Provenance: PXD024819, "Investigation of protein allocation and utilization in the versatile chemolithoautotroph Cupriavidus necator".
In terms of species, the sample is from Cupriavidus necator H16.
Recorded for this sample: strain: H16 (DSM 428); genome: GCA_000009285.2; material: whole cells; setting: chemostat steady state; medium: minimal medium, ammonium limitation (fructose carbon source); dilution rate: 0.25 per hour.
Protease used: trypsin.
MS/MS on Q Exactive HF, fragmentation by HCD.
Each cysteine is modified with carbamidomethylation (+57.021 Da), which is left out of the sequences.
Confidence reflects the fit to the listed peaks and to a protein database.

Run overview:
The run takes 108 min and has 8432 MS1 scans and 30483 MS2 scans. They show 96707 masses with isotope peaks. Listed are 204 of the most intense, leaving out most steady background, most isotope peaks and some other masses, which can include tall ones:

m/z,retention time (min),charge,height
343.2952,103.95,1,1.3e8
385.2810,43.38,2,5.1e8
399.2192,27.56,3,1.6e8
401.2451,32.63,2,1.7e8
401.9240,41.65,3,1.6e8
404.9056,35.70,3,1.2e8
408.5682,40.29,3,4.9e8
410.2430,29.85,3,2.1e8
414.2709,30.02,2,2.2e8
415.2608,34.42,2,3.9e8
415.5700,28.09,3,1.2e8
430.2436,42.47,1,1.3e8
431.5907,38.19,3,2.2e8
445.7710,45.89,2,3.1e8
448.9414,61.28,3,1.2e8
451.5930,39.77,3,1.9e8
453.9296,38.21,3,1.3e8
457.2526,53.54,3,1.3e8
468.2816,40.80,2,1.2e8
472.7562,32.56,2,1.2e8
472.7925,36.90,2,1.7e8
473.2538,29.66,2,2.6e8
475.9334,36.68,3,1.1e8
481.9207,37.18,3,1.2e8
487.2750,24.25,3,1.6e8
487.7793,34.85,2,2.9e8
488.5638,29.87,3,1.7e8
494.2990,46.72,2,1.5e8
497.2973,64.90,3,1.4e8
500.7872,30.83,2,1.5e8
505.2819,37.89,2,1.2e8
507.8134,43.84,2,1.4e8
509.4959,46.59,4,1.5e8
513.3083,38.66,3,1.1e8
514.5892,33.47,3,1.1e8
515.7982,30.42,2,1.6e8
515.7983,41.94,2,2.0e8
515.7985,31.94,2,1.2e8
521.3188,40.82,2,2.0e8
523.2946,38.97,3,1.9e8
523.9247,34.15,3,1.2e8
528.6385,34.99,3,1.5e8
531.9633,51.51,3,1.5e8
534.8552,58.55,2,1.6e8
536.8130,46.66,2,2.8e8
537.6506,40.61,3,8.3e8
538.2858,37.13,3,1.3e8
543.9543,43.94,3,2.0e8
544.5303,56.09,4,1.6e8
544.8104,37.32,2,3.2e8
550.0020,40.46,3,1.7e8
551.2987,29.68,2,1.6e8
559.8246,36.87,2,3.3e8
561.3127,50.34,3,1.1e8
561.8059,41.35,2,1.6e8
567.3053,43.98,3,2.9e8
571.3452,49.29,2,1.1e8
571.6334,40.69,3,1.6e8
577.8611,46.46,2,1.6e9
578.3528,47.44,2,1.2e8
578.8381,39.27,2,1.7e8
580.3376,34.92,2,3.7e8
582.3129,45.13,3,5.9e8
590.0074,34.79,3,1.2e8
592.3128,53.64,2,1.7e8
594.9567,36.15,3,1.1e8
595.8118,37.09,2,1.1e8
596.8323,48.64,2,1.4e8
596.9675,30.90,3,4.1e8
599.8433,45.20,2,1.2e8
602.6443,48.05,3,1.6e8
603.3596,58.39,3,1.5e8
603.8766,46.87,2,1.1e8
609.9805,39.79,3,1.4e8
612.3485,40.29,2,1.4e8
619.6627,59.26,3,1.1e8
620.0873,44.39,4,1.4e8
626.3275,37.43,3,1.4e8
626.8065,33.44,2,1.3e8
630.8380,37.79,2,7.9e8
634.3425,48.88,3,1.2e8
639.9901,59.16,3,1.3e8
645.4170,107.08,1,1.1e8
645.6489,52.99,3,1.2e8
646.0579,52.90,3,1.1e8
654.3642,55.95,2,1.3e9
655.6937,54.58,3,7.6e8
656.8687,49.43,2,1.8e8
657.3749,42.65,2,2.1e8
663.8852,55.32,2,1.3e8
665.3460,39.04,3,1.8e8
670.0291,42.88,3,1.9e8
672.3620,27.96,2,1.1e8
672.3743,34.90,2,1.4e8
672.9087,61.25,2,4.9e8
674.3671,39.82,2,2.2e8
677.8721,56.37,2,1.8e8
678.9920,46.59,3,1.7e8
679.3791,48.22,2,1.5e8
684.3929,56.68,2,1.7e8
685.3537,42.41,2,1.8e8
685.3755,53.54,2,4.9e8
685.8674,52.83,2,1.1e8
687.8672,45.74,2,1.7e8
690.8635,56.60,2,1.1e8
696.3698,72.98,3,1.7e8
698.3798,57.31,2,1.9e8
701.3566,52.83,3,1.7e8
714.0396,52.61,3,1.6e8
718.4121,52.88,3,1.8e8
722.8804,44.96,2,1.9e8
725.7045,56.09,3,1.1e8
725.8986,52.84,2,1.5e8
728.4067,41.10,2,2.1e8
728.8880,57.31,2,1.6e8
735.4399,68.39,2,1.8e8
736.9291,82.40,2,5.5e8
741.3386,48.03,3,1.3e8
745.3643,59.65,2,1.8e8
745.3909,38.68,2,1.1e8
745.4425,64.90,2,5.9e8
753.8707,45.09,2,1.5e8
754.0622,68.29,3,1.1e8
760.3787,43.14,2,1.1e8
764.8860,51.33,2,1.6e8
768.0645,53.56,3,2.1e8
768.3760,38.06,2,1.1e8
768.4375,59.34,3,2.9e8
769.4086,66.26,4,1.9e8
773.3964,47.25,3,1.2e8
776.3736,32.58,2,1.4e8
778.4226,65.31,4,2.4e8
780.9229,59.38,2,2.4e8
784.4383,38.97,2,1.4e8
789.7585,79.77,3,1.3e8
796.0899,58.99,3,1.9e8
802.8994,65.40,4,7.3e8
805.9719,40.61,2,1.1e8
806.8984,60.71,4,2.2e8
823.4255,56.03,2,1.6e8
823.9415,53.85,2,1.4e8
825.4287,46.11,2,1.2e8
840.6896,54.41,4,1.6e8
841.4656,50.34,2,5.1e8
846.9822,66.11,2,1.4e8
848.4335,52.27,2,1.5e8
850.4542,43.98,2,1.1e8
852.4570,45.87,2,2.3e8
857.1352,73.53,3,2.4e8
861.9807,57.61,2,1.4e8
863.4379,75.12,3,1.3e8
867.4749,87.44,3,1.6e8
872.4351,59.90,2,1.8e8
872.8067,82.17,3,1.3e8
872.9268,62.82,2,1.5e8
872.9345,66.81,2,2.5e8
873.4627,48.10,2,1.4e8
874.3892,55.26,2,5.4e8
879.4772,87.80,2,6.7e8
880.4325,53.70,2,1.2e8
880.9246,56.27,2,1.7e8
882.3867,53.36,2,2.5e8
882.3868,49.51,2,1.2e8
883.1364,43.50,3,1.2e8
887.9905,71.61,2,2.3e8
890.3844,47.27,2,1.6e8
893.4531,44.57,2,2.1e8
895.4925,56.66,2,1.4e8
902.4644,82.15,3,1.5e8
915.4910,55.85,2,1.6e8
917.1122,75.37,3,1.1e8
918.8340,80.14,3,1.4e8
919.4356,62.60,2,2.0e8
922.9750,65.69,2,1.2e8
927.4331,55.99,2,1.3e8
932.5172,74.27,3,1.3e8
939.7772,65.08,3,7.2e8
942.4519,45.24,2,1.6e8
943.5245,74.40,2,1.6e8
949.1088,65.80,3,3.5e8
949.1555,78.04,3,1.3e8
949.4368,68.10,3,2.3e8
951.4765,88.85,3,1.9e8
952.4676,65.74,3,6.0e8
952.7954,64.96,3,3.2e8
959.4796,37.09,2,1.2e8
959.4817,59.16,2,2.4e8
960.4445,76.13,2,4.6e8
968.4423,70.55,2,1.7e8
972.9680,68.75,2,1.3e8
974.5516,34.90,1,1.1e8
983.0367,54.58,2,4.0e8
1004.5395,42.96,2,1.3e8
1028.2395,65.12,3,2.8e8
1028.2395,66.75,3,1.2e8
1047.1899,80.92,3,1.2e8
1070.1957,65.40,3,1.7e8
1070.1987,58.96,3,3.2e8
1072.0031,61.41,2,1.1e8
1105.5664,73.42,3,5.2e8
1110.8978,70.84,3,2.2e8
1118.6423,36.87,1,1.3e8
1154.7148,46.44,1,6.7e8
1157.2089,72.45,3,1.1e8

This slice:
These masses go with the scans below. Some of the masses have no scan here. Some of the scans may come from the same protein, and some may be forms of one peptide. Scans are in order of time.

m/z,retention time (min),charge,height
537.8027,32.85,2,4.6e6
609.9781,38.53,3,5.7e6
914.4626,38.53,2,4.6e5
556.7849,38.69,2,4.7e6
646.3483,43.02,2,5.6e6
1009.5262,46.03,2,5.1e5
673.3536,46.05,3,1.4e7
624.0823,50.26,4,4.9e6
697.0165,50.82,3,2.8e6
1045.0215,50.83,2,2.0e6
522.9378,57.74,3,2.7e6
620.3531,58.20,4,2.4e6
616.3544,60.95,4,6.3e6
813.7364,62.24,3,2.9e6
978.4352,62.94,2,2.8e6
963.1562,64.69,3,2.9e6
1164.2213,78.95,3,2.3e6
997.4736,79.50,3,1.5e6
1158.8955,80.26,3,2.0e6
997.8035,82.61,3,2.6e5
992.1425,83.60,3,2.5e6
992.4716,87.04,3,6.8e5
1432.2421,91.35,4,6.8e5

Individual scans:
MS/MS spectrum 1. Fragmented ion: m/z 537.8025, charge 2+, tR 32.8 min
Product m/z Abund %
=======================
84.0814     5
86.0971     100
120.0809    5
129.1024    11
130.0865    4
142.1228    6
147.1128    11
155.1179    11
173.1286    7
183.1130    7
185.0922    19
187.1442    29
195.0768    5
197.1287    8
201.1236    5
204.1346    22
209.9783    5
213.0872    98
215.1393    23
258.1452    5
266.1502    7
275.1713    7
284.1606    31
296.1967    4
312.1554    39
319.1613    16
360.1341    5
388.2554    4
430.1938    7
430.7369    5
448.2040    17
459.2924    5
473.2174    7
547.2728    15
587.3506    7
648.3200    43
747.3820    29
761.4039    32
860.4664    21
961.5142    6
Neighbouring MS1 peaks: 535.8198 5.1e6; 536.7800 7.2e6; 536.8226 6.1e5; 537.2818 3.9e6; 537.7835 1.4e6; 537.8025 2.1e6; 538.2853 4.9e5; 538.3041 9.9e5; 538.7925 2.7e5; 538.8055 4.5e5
Labelled peaks: [(84.08, "immonium K-NH3"), (86.10, "immonium L/I"), (129.10, "y1-H2O"), (130.09, "y1-NH3"), (147.11, "y1"), (187.14, "a2"), (197.13, "b2-H2O"), (215.14, "b2"), (258.15, "y2-NH3"), (275.17, "y2"), (360.13, "int. CQA"), (388.26, "y3"), (430.74, "y7 2+"), (459.29, "y4"), (473.22, "int. ICQA"), (587.35, "y5"), (747.38, "y6"), (860.47, "y7"), (961.51, "y8")]
First choice: LTICQAIQK
Probability correct: 99%
Source protein: Lysine--tRNA ligase (lysS, Q0KCG3)

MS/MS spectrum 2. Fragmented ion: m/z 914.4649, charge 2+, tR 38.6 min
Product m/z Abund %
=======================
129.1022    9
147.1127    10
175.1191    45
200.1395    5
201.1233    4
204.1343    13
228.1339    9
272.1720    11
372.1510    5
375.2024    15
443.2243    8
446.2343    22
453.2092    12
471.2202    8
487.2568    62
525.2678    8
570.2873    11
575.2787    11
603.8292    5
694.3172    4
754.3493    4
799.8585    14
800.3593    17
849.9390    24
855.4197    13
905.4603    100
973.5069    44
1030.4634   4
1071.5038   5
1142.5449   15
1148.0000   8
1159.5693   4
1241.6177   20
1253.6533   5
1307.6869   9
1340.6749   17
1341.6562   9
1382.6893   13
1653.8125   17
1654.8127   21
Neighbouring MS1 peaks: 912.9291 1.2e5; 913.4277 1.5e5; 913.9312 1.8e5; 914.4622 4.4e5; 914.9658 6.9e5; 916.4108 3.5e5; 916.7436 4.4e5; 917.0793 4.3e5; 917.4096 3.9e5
Labelled peaks: [(175.12, "y1"), (372.15, "b4"), (375.20, "y3"), (443.22, "a5"), (446.23, "y4"), (453.21, "b5-H2O"), (471.22, "b5"), (487.26, "y8 2+"), (570.29, "b6"), (575.28, "y5"), (849.94, "y16 2+"), (855.42, "b9"), (905.46, "prec-H2O 2+"), (973.51, "y8"), (1071.50, "y9-NH3"), (1142.54, "y10-NH3"), (1159.57, "y10"), (1241.62, "y11-NH3"), (1253.65, "b12"), (1340.67, "y12-NH3"), (1382.69, "b13"), (1653.81, "b16"), (1654.81, "b16 iso1")]
First choice: EGANVVVADLREEAAER
Probability correct: 99%
Source protein: SDR family oxidoreductase (H16_A0743, Q0KDN0)

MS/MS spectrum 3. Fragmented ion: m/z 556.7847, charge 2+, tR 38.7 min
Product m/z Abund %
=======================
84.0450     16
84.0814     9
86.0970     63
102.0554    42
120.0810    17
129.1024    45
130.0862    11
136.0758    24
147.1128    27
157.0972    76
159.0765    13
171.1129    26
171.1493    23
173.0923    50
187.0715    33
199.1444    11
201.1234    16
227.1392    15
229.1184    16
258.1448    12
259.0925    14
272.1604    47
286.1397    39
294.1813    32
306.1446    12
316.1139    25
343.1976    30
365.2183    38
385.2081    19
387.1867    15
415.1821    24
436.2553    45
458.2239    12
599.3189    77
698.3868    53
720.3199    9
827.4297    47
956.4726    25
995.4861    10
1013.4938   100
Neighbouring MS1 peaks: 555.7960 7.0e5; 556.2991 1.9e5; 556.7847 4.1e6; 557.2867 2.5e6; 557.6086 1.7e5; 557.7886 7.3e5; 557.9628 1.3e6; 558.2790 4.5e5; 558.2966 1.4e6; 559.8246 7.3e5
Labelled peaks: [(84.05, "immonium E-H2O"), (84.08, "immonium K-NH3"), (102.06, "immonium E"), (120.08, "immonium F"), (129.10, "a2"), (130.09, "y1-NH3"), (136.08, "immonium Y"), (147.11, "y1"), (157.10, "b2"), (159.08, "int. GE-CO"), (187.07, "int. GE"), (201.12, "int. EV-CO"), (229.12, "int. EV"), (258.14, "a3"), (259.09, "int. EE"), (286.14, "b3"), (294.18, "y2"), (306.14, "int. YAA"), (316.11, "int. GEE"), (365.22, "y3"), (387.19, "a4"), (415.18, "b4"), (436.26, "y4"), (599.32, "y5"), (698.39, "y6"), (827.43, "y7"), (956.47, "y8"), (995.49, "y9-H2O"), (1013.49, "y9")]
First choice: VGEEVYAAFK
Probability correct: 99%
Source protein: Lysine--tRNA ligase (lysS, Q0KCG3)

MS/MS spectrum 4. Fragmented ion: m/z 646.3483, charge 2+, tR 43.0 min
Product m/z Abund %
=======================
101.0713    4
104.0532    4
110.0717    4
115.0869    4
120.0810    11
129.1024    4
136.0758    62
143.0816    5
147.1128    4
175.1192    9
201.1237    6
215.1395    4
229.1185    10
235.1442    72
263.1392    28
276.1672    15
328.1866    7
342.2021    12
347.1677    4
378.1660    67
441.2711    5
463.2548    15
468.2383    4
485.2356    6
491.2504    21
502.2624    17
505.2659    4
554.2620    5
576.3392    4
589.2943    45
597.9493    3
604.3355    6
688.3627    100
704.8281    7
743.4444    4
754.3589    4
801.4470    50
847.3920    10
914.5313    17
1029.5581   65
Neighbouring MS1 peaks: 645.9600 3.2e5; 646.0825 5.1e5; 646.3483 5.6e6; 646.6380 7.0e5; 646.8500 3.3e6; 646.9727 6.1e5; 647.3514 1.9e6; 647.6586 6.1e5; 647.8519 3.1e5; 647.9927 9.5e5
Labelled peaks: [(136.08, "immonium Y"), (175.12, "y1"), (201.12, "int. DL-CO"), (229.12, "int. DL"), (235.14, "a2"), (263.14, "b2"), (276.17, "y2"), (328.19, "int. VDL"), (342.20, "int. DLI"), (378.17, "b3"), (441.27, "int. VDLI"), (463.25, "a4"), (485.24, "y4-NH3"), (491.25, "b4"), (502.26, "y4"), (576.34, "a5"), (589.29, "y5"), (604.34, "b5"), (688.36, "y6"), (801.45, "y7"), (914.53, "y8"), (1029.56, "y9")]
First choice: YVDLIVSPETR
Probability correct: 99%
Source protein: Lysine--tRNA ligase (lysS, Q0KCG3)

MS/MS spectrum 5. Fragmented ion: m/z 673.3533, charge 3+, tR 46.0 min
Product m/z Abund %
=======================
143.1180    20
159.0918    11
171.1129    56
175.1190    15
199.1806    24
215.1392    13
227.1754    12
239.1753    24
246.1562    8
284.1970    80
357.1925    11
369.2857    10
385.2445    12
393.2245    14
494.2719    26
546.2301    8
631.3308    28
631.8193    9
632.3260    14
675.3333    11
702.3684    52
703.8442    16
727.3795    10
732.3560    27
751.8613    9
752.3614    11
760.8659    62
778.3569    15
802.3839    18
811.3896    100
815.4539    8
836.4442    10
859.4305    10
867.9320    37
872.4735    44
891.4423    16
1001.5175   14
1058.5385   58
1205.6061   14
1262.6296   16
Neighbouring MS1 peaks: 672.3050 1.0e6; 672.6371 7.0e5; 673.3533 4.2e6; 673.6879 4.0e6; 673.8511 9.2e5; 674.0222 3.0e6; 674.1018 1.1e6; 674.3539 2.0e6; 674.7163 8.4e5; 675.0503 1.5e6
Labelled peaks: [(143.12, "a2"), (171.11, "b2"), (175.12, "y1"), (199.18, "int. II-CO"), (215.14, "int. IT"), (227.18, "int. II"), (246.16, "y2"), (284.20, "b3"), (385.24, "int. IITG"), (393.22, "y3"), (494.27, "y4"), (631.33, "y5"), (631.82, "y12 2+"), (675.33, "y13 2+"), (702.37, "y6"), (703.84, "y14 2+"), (732.36, "y15 2+"), (751.86, "y16-H2O 2+"), (752.36, "y16-H2O 2+ iso1"), (760.87, "y16 2+"), (802.38, "y17-H2O 2+"), (811.39, "y17 2+"), (815.45, "y7"), (867.93, "y18 2+"), (872.47, "y8"), (1001.52, "y9"), (1058.54, "y10"), (1205.61, "y11"), (1262.63, "y12")]
First choice: VAIITGGGSGFGEGIAHTFAR
Probability correct: 99%
Source protein: SDR family oxidoreductase (H16_A0743, Q0KDN0)

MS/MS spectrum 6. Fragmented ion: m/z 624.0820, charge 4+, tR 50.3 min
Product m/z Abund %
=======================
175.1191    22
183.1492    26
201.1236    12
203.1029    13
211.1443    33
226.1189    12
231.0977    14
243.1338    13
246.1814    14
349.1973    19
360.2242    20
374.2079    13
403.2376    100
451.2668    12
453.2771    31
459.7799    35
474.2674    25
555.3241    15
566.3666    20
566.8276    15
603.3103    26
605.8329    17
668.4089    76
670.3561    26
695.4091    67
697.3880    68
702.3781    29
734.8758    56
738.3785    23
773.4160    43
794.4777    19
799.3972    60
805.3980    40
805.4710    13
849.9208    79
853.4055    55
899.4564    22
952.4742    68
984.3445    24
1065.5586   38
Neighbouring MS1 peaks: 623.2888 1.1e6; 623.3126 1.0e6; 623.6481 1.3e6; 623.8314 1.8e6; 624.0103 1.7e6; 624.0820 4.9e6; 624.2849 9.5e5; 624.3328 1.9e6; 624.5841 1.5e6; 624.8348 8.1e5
Labelled peaks: [(226.12, "b2-NH3"), (246.18, "y2"), (360.22, "y3"), (566.37, "b5"), (605.83, "y10 2+"), (670.36, "y11 2+"), (695.41, "b6"), (734.88, "y12 2+"), (794.48, "b7"), (799.40, "y13 2+"), (849.92, "y14 2+"), (899.46, "y15 2+")]
First choice: NKPILEVTEEEFDRVYAVNVK via the M+1 peak
Probability correct: 99%
Source protein: SDR family oxidoreductase (H16_A0743, Q0KDN0)

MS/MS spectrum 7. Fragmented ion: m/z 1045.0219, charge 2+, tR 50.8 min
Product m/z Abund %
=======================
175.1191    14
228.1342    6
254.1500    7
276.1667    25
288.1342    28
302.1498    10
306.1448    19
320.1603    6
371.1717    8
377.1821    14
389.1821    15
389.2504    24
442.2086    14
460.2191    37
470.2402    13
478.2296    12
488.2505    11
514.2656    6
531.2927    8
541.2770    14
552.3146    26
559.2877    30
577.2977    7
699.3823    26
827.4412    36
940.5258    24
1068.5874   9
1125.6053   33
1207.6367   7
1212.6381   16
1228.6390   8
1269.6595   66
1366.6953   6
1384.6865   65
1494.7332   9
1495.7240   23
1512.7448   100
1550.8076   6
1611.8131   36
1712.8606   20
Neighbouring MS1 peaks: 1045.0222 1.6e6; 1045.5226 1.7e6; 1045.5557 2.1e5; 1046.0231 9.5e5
Labelled peaks: [(175.12, "y1"), (228.13, "int. VQ"), (276.17, "y2"), (288.13, "b3-H2O"), (302.15, "int. FAT-H2O"), (306.14, "b3"), (320.16, "int. FAT"), (377.18, "b4"), (389.25, "y3"), (460.22, "b5-H2O"), (478.23, "b5"), (552.31, "y4"), (559.29, "b6-H2O"), (577.30, "b6"), (699.38, "y5"), (827.44, "y6"), (940.53, "y7"), (1068.59, "y8"), (1125.61, "y9"), (1212.64, "y10"), (1269.66, "y11"), (1384.69, "y12"), (1494.73, "y13-H2O"), (1495.72, "y13-NH3"), (1512.74, "y13"), (1611.81, "y14"), (1712.86, "y15")]
First choice: ASFATVQDGSGQIQFYITR
Probability correct: 99%
Source protein: Lysine--tRNA ligase (lysS, Q0KCG3)

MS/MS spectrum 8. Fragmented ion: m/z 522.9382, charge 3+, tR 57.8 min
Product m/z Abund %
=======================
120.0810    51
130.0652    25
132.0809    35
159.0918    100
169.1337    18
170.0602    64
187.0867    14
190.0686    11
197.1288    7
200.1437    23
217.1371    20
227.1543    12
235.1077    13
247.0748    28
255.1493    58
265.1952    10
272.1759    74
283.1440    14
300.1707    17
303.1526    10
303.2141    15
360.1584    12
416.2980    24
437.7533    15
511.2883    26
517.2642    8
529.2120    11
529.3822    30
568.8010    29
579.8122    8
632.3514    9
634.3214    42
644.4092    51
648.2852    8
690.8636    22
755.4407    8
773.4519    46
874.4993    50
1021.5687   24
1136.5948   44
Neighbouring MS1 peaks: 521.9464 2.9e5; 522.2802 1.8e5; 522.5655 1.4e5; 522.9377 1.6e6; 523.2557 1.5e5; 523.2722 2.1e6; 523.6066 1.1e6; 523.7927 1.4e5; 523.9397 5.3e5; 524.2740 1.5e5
Labelled peaks: [(120.08, "immonium F"), (159.09, "immonium W"), (247.07, "int. MD"), (265.20, "y4 2+"), (272.18, "a2"), (300.17, "b2"), (303.21, "y2"), (360.16, "int. LMD"), (416.30, "y3"), (437.75, "y7 2+"), (511.29, "y8 2+"), (517.26, "prec-NH3 3+"), (529.38, "y4"), (568.80, "y9 2+"), (634.32, "y10 2+"), (644.41, "y5"), (690.86, "y11 2+"), (755.44, "y6-H2O"), (773.45, "y6"), (874.50, "y7"), (1021.57, "y8"), (1136.59, "y9")]
First choice: WLMDFTEDLIRK
Probability correct: 99%
Source protein: Lysine--tRNA ligase (lysS, Q0KCG3)

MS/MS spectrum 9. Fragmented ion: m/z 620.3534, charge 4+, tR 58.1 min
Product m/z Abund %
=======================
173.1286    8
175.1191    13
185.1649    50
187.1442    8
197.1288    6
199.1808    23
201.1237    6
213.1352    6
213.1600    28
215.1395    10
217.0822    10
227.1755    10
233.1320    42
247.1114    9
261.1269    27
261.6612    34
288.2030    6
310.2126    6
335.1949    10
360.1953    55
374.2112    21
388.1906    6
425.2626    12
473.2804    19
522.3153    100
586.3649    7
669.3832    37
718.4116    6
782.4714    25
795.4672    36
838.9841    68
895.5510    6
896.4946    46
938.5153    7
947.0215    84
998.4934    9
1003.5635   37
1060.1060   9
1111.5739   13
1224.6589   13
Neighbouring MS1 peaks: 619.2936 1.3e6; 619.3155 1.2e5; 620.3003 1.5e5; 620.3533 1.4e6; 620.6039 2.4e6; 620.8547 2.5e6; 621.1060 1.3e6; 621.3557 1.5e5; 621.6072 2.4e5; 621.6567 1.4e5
Labelled peaks: [(175.12, "y1"), (185.16, "a2"), (187.14, "int. LT-CO"), (197.13, "int. LT-H2O"), (199.18, "int. LL-CO"), (213.14, "y3 2+"), (213.16, "b2"), (215.14, "int. LT"), (217.08, "int. TD"), (227.18, "int. LL"), (233.13, "int. M[+15.9949]L-CO"), (247.11, "int. VM[+15.9949]"), (261.13, "int. M[+15.9949]L"), (261.66, "y4 2+"), (288.20, "y2"), (335.19, "y5 2+"), (360.20, "b3"), (374.21, "int. M[+15.9949]LL"), (425.26, "y3"), (473.28, "b4"), (522.32, "y4"), (586.36, "b5"), (669.38, "y5"), (782.47, "y6"), (795.47, "y13 2+"), (838.98, "y14 2+"), (895.55, "y7"), (896.49, "y15 2+"), (938.52, "y16-NH3 2+"), (947.02, "y16 2+"), (1003.56, "y17 2+"), (1060.11, "y18 2+")]
First choice: LVM[+15.9949]LLTDSPNIRDVILFPHLR
Probability correct: 99%
Source protein: Lysine--tRNA ligase (lysS, Q0KCG3)

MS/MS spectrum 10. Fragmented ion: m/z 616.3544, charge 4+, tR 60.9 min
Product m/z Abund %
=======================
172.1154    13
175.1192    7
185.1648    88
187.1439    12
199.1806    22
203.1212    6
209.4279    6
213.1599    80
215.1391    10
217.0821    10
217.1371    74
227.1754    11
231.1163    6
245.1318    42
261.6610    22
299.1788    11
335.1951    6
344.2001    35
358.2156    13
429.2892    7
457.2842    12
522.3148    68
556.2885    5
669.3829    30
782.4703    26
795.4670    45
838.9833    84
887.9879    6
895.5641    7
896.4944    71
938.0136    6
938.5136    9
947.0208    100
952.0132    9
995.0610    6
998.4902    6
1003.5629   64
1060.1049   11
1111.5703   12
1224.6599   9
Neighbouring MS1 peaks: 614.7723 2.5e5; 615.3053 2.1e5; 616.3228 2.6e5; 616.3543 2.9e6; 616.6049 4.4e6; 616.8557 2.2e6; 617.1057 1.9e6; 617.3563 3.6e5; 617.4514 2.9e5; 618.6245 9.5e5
Against scan 9, the neutral mass is about 16.00 Da lighter. The peaks in common include scan 9's y5 2+, y6, y13 2+, y14 2+, y15 2+, y16 2+, y17 2+ and y18 2+. Shifted by that mass: scan 9's b3 to 344.20, b4 to 457.28.
Labelled peaks: [(175.12, "y1"), (185.16, "a2"), (187.14, "int. LT-CO"), (199.18, "int. LL-CO"), (203.12, "int. VM-CO"), (213.16, "b2"), (215.14, "int. LT"), (217.08, "int. TD"), (217.14, "int. ML-CO"), (227.18, "int. LL"), (231.12, "int. VM"), (245.13, "int. ML"), (261.66, "y4 2+"), (335.20, "y5 2+"), (344.20, "b3"), (358.22, "int. MLL"), (429.29, "a4"), (457.28, "b4"), (522.31, "y4"), (669.38, "y5"), (782.47, "y6"), (795.47, "y13 2+"), (838.98, "y14 2+"), (887.99, "y15-NH3 2+"), (896.49, "y15 2+"), (938.01, "y16-H2O 2+"), (938.51, "y16-NH3 2+"), (947.02, "y16 2+"), (1003.56, "y17 2+"), (1060.10, "y18 2+")]
First choice: LVMLLTDSPNIRDVILFPHLR
Probability correct: 99%
Source protein: Lysine--tRNA ligase (lysS, Q0KCG3)

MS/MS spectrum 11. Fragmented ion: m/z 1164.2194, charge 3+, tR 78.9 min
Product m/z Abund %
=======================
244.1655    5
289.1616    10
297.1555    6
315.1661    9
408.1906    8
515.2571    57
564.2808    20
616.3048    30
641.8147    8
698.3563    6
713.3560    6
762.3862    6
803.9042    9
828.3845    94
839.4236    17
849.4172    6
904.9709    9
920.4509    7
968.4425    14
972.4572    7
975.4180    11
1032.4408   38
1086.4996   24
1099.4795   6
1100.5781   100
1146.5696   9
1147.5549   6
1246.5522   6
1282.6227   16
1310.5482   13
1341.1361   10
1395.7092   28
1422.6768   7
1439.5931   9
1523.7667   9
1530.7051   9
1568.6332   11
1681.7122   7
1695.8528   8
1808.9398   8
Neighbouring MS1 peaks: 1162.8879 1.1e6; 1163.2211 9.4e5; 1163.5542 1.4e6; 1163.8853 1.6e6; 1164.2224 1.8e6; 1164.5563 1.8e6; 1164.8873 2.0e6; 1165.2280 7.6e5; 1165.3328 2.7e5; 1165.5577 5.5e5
Labelled peaks: [(289.16, "y2"), (315.17, "a3"), (515.26, "y4"), (616.30, "y5"), (641.81, "b11 2+"), (698.36, "b12 2+"), (713.36, "b6"), (762.39, "b14 2+"), (803.90, "b15-H2O 2+"), (828.38, "y7"), (839.42, "b16-H2O 2+"), (904.97, "b17 2+"), (972.46, "b8"), (1086.50, "b9"), (1099.48, "y10-CH4SO"), (1246.55, "y11-CH4SO"), (1282.62, "b11"), (1310.55, "y11"), (1395.71, "b12"), (1439.59, "y12"), (1523.77, "b14"), (1568.63, "y13"), (1681.71, "y14"), (1695.85, "b16"), (1808.94, "b17")]
First choice: DNIRVN[+0.9840]CVNPVIGATALLEEFM[+15.9949]GMPDTPENR via the M+1 peak
Probability correct: 85%
Source protein: SDR family oxidoreductase (H16_A0743, Q0KDN0)

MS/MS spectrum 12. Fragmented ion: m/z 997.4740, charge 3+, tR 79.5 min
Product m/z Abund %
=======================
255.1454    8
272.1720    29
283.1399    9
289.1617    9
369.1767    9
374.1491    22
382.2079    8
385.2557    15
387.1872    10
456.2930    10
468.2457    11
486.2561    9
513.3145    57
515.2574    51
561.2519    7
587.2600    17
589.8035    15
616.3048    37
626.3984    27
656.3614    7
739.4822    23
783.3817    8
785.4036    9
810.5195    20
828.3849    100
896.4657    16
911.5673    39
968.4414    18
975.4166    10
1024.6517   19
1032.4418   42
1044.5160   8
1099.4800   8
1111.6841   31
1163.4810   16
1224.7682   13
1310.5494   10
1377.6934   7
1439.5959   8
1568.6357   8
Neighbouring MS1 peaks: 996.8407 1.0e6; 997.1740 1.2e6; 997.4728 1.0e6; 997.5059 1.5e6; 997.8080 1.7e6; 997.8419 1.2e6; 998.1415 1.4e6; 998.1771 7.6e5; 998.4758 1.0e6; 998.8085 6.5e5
Labelled peaks: [(289.16, "y2"), (374.15, "b3"), (515.26, "y4"), (587.26, "b5"), (616.30, "y5"), (783.38, "b7"), (828.38, "y7"), (896.47, "b8"), (968.44, "y9-CH4SO"), (975.42, "y8"), (1032.44, "y9"), (1099.48, "y10-CH4SO"), (1163.48, "y10"), (1310.55, "y11"), (1439.60, "y12"), (1568.64, "y13")]
First choice: VNCVNPVIGATALLEEFMGM[+15.9949]PDTPENR
Probability correct: 99%
Source protein: SDR family oxidoreductase (H16_A0743, Q0KDN0)

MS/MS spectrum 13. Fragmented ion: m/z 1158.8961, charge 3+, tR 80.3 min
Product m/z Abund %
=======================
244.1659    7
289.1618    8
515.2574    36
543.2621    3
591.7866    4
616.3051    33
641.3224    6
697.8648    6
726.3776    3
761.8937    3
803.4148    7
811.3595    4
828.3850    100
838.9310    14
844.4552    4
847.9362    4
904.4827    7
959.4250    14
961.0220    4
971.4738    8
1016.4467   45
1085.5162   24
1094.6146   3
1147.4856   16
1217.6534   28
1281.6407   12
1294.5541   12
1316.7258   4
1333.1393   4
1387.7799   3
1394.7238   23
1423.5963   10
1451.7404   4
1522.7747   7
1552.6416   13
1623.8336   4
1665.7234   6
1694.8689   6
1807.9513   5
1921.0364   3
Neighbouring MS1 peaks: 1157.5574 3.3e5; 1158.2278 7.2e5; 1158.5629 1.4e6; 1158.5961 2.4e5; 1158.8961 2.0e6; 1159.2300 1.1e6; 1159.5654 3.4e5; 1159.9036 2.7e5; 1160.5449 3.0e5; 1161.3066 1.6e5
Labelled peaks: [(289.16, "y2"), (515.26, "y4"), (543.26, "b9 2+"), (591.79, "b10 2+"), (616.31, "y5"), (641.32, "b11 2+"), (697.86, "b12 2+"), (726.38, "b13 2+"), (761.89, "b14 2+"), (803.41, "b15-H2O 2+"), (811.36, "y7-NH3"), (828.39, "y7"), (838.93, "b16-H2O 2+"), (847.94, "b16 2+"), (904.48, "b17 2+"), (959.43, "y8"), (961.02, "b18 2+"), (971.47, "b8"), (1016.45, "y9"), (1085.52, "b9"), (1147.49, "y10"), (1281.64, "b11"), (1294.55, "y11"), (1394.72, "b12"), (1423.60, "y12"), (1451.74, "b13"), (1522.77, "b14"), (1552.64, "y13"), (1623.83, "b15"), (1665.72, "y14"), (1694.87, "b16"), (1807.95, "b17"), (1921.04, "b18")]
First choice: DNIRVNCVNPVIGATALLEEFMGMPDTPENR via the M+2 peak
Probability correct: 99%
Source protein: SDR family oxidoreductase (H16_A0743, Q0KDN0)

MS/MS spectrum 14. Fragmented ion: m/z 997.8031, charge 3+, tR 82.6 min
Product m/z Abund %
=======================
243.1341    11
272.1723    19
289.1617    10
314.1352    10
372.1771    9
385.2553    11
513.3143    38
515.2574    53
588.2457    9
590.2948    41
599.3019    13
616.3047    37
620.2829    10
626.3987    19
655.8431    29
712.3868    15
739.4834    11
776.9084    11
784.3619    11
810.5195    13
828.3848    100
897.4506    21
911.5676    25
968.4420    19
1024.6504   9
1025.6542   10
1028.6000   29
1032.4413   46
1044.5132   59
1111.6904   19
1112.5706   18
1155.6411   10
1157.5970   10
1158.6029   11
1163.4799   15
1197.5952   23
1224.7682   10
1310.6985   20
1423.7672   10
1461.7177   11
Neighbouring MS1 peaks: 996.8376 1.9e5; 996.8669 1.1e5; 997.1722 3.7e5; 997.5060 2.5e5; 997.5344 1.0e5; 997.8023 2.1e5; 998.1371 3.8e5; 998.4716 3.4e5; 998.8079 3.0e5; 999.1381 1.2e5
Labelled peaks: [(243.13, "int. LE"), (289.16, "y2"), (314.14, "int. PDT"), (372.18, "int. LEE"), (515.26, "y4"), (588.25, "b5"), (616.30, "y5"), (784.36, "b7"), (828.38, "y7"), (897.45, "b8"), (968.44, "y9-CH4SO"), (1032.44, "y9"), (1163.48, "y10"), (1197.60, "b12"), (1423.77, "b14")]
First choice: VNCVN[+0.9840]PVIGATALLEEFMGM[+15.9949]PDTPENR
Probability correct: 45%
Close rivals: VN[+0.9840]CVNPVIGATALLEEFMGM[+15.9949]PDTPENR (prob. 45%)
Source protein: SDR family oxidoreductase (H16_A0743, Q0KDN0)

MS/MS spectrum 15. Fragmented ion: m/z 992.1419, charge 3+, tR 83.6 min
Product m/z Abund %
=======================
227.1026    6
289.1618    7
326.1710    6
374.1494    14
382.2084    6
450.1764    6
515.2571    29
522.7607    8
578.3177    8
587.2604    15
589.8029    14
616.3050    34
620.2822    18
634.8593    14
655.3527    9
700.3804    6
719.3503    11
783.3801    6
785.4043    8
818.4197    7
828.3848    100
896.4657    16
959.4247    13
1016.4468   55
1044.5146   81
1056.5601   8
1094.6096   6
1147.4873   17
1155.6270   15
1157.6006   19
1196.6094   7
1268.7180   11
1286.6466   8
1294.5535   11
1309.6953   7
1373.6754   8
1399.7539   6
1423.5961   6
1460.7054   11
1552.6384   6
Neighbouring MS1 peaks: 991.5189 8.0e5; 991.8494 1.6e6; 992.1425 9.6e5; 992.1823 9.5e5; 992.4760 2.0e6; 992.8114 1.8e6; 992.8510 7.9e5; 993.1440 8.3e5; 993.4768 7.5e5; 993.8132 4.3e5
Against scan 12, the neutral mass is about 16.00 Da lighter. Shared peaks include that scan's b3, b5, b7, b8, y2, y4, y5 and y7. Shifted by that mass: scan 12's y8 to 959.42, y9 to 1016.45, y10 to 1147.49, y11 to 1294.55, y12 to 1423.60.
Labelled peaks: [(227.10, "int. PE"), (289.16, "y2"), (374.15, "b3"), (515.26, "y4"), (587.26, "b5"), (616.31, "y5"), (783.38, "b7"), (828.38, "y7"), (896.47, "b8"), (959.42, "y8"), (1016.45, "y9"), (1147.49, "y10"), (1196.61, "b12"), (1294.55, "y11"), (1309.70, "b13"), (1423.60, "y12"), (1552.64, "y13")]
First choice: VNCVNPVIGATALLEEFMGMPDTPENR
Probability correct: 99%
Source protein: SDR family oxidoreductase (H16_A0743, Q0KDN0)

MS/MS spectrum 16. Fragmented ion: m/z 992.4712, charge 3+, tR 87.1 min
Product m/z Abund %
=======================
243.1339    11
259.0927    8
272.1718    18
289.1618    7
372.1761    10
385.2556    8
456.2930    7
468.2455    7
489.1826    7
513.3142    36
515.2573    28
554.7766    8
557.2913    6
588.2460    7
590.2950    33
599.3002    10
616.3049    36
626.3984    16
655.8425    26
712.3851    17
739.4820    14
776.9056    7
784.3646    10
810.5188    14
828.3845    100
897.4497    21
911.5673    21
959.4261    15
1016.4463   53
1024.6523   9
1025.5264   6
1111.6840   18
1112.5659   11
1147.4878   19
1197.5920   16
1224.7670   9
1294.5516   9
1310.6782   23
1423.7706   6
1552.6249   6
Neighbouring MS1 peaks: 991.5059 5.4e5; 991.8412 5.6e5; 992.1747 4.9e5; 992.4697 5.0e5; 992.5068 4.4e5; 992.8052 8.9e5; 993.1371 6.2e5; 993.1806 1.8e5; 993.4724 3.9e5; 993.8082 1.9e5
Labelled peaks: [(243.13, "int. LE"), (259.09, "int. EE"), (289.16, "y2"), (372.18, "int. LEE"), (515.26, "y4"), (588.25, "b5"), (616.30, "y5"), (784.36, "b7"), (828.38, "y7"), (897.45, "b8"), (959.43, "y8"), (1016.45, "y9"), (1147.49, "y10"), (1197.59, "b12"), (1294.55, "y11"), (1310.68, "b13"), (1423.77, "b14")]
First choice: VN[+0.9840]CVNPVIGATALLEEFMGMPDTPENR
Probability correct: 50%
Close rivals: VNCVN[+0.9840]PVIGATALLEEFMGMPDTPENR (prob. 50%)
Source protein: SDR family oxidoreductase (H16_A0743, Q0KDN0)

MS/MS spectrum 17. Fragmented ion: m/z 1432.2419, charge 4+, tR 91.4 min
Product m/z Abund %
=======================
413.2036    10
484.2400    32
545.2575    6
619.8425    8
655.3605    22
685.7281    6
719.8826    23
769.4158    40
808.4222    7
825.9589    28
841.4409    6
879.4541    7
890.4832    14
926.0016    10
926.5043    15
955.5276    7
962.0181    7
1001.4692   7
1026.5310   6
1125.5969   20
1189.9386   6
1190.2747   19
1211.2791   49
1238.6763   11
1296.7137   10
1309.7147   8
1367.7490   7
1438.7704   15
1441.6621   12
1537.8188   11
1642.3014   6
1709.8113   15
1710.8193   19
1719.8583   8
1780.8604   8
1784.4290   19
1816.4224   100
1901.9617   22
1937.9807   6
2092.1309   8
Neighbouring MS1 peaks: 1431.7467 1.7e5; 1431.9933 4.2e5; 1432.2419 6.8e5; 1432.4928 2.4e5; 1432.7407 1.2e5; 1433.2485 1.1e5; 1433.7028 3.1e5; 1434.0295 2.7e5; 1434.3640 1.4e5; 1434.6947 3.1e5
Labelled peaks: none
First choice: unidentified

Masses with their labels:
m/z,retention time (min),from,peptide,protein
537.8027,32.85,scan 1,LTICQAIQK,lysS
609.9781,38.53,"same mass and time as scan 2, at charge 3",EGANVVVADLREEAAER,SDR family oxidoreductase (Q0KDN0)
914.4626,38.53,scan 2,EGANVVVADLREEAAER,SDR family oxidoreductase (Q0KDN0)
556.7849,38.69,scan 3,VGEEVYAAFK,lysS
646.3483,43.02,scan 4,YVDLIVSPETR,lysS
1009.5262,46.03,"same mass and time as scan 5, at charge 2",VAIITGGGSGFGEGIAHTFAR,SDR family oxidoreductase (Q0KDN0)
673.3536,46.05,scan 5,VAIITGGGSGFGEGIAHTFAR,SDR family oxidoreductase (Q0KDN0)
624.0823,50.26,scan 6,NKPILEVTEEEFDRVYAVNVK via the M+1 peak,SDR family oxidoreductase (Q0KDN0)
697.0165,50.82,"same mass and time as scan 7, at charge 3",ASFATVQDGSGQIQFYITR,lysS
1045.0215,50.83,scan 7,ASFATVQDGSGQIQFYITR,lysS
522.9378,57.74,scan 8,WLMDFTEDLIRK,lysS
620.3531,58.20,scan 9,LVM[+15.9949]LLTDSPNIRDVILFPHLR,lysS
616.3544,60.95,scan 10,LVMLLTDSPNIRDVILFPHLR,lysS
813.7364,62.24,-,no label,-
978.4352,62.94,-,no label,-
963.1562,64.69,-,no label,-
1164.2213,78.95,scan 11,DNIRVN[+0.9840]CVNPVIGATALLEEFM[+15.9949]GMPDTPENR via the M+1 peak,SDR family oxidoreductase (Q0KDN0)
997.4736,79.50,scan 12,VNCVNPVIGATALLEEFMGM[+15.9949]PDTPENR,SDR family oxidoreductase (Q0KDN0)
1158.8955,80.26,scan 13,DNIRVNCVNPVIGATALLEEFMGMPDTPENR via the M+2 peak,SDR family oxidoreductase (Q0KDN0)
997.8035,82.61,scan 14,VNCVN[+0.9840]PVIGATALLEEFMGM[+15.9949]PDTPENR (site uncertain),SDR family oxidoreductase (Q0KDN0)
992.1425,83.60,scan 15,VNCVNPVIGATALLEEFMGMPDTPENR,SDR family oxidoreductase (Q0KDN0)
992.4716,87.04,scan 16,VN[+0.9840]CVNPVIGATALLEEFMGMPDTPENR (site uncertain),SDR family oxidoreductase (Q0KDN0)
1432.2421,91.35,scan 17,no label,-

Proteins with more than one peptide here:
- Scans 1, 3, 4, 7, 8, 9 and 10: 6 peptides of Lysine--tRNA ligase (lysS, Q0KCG3). These scans cover residues 89-107, 110-119, 176-186, 294-305, 332-340 and 491-511 of its 514 residues.
- Scans 2, 5, 6, 11, 12, 13, 14, 15 and 16: 5 peptides of SDR family oxidoreductase (H16_A0743, Q0KDN0). These scans cover residues 7-44, 96-116 and 176-206 of its 252 residues.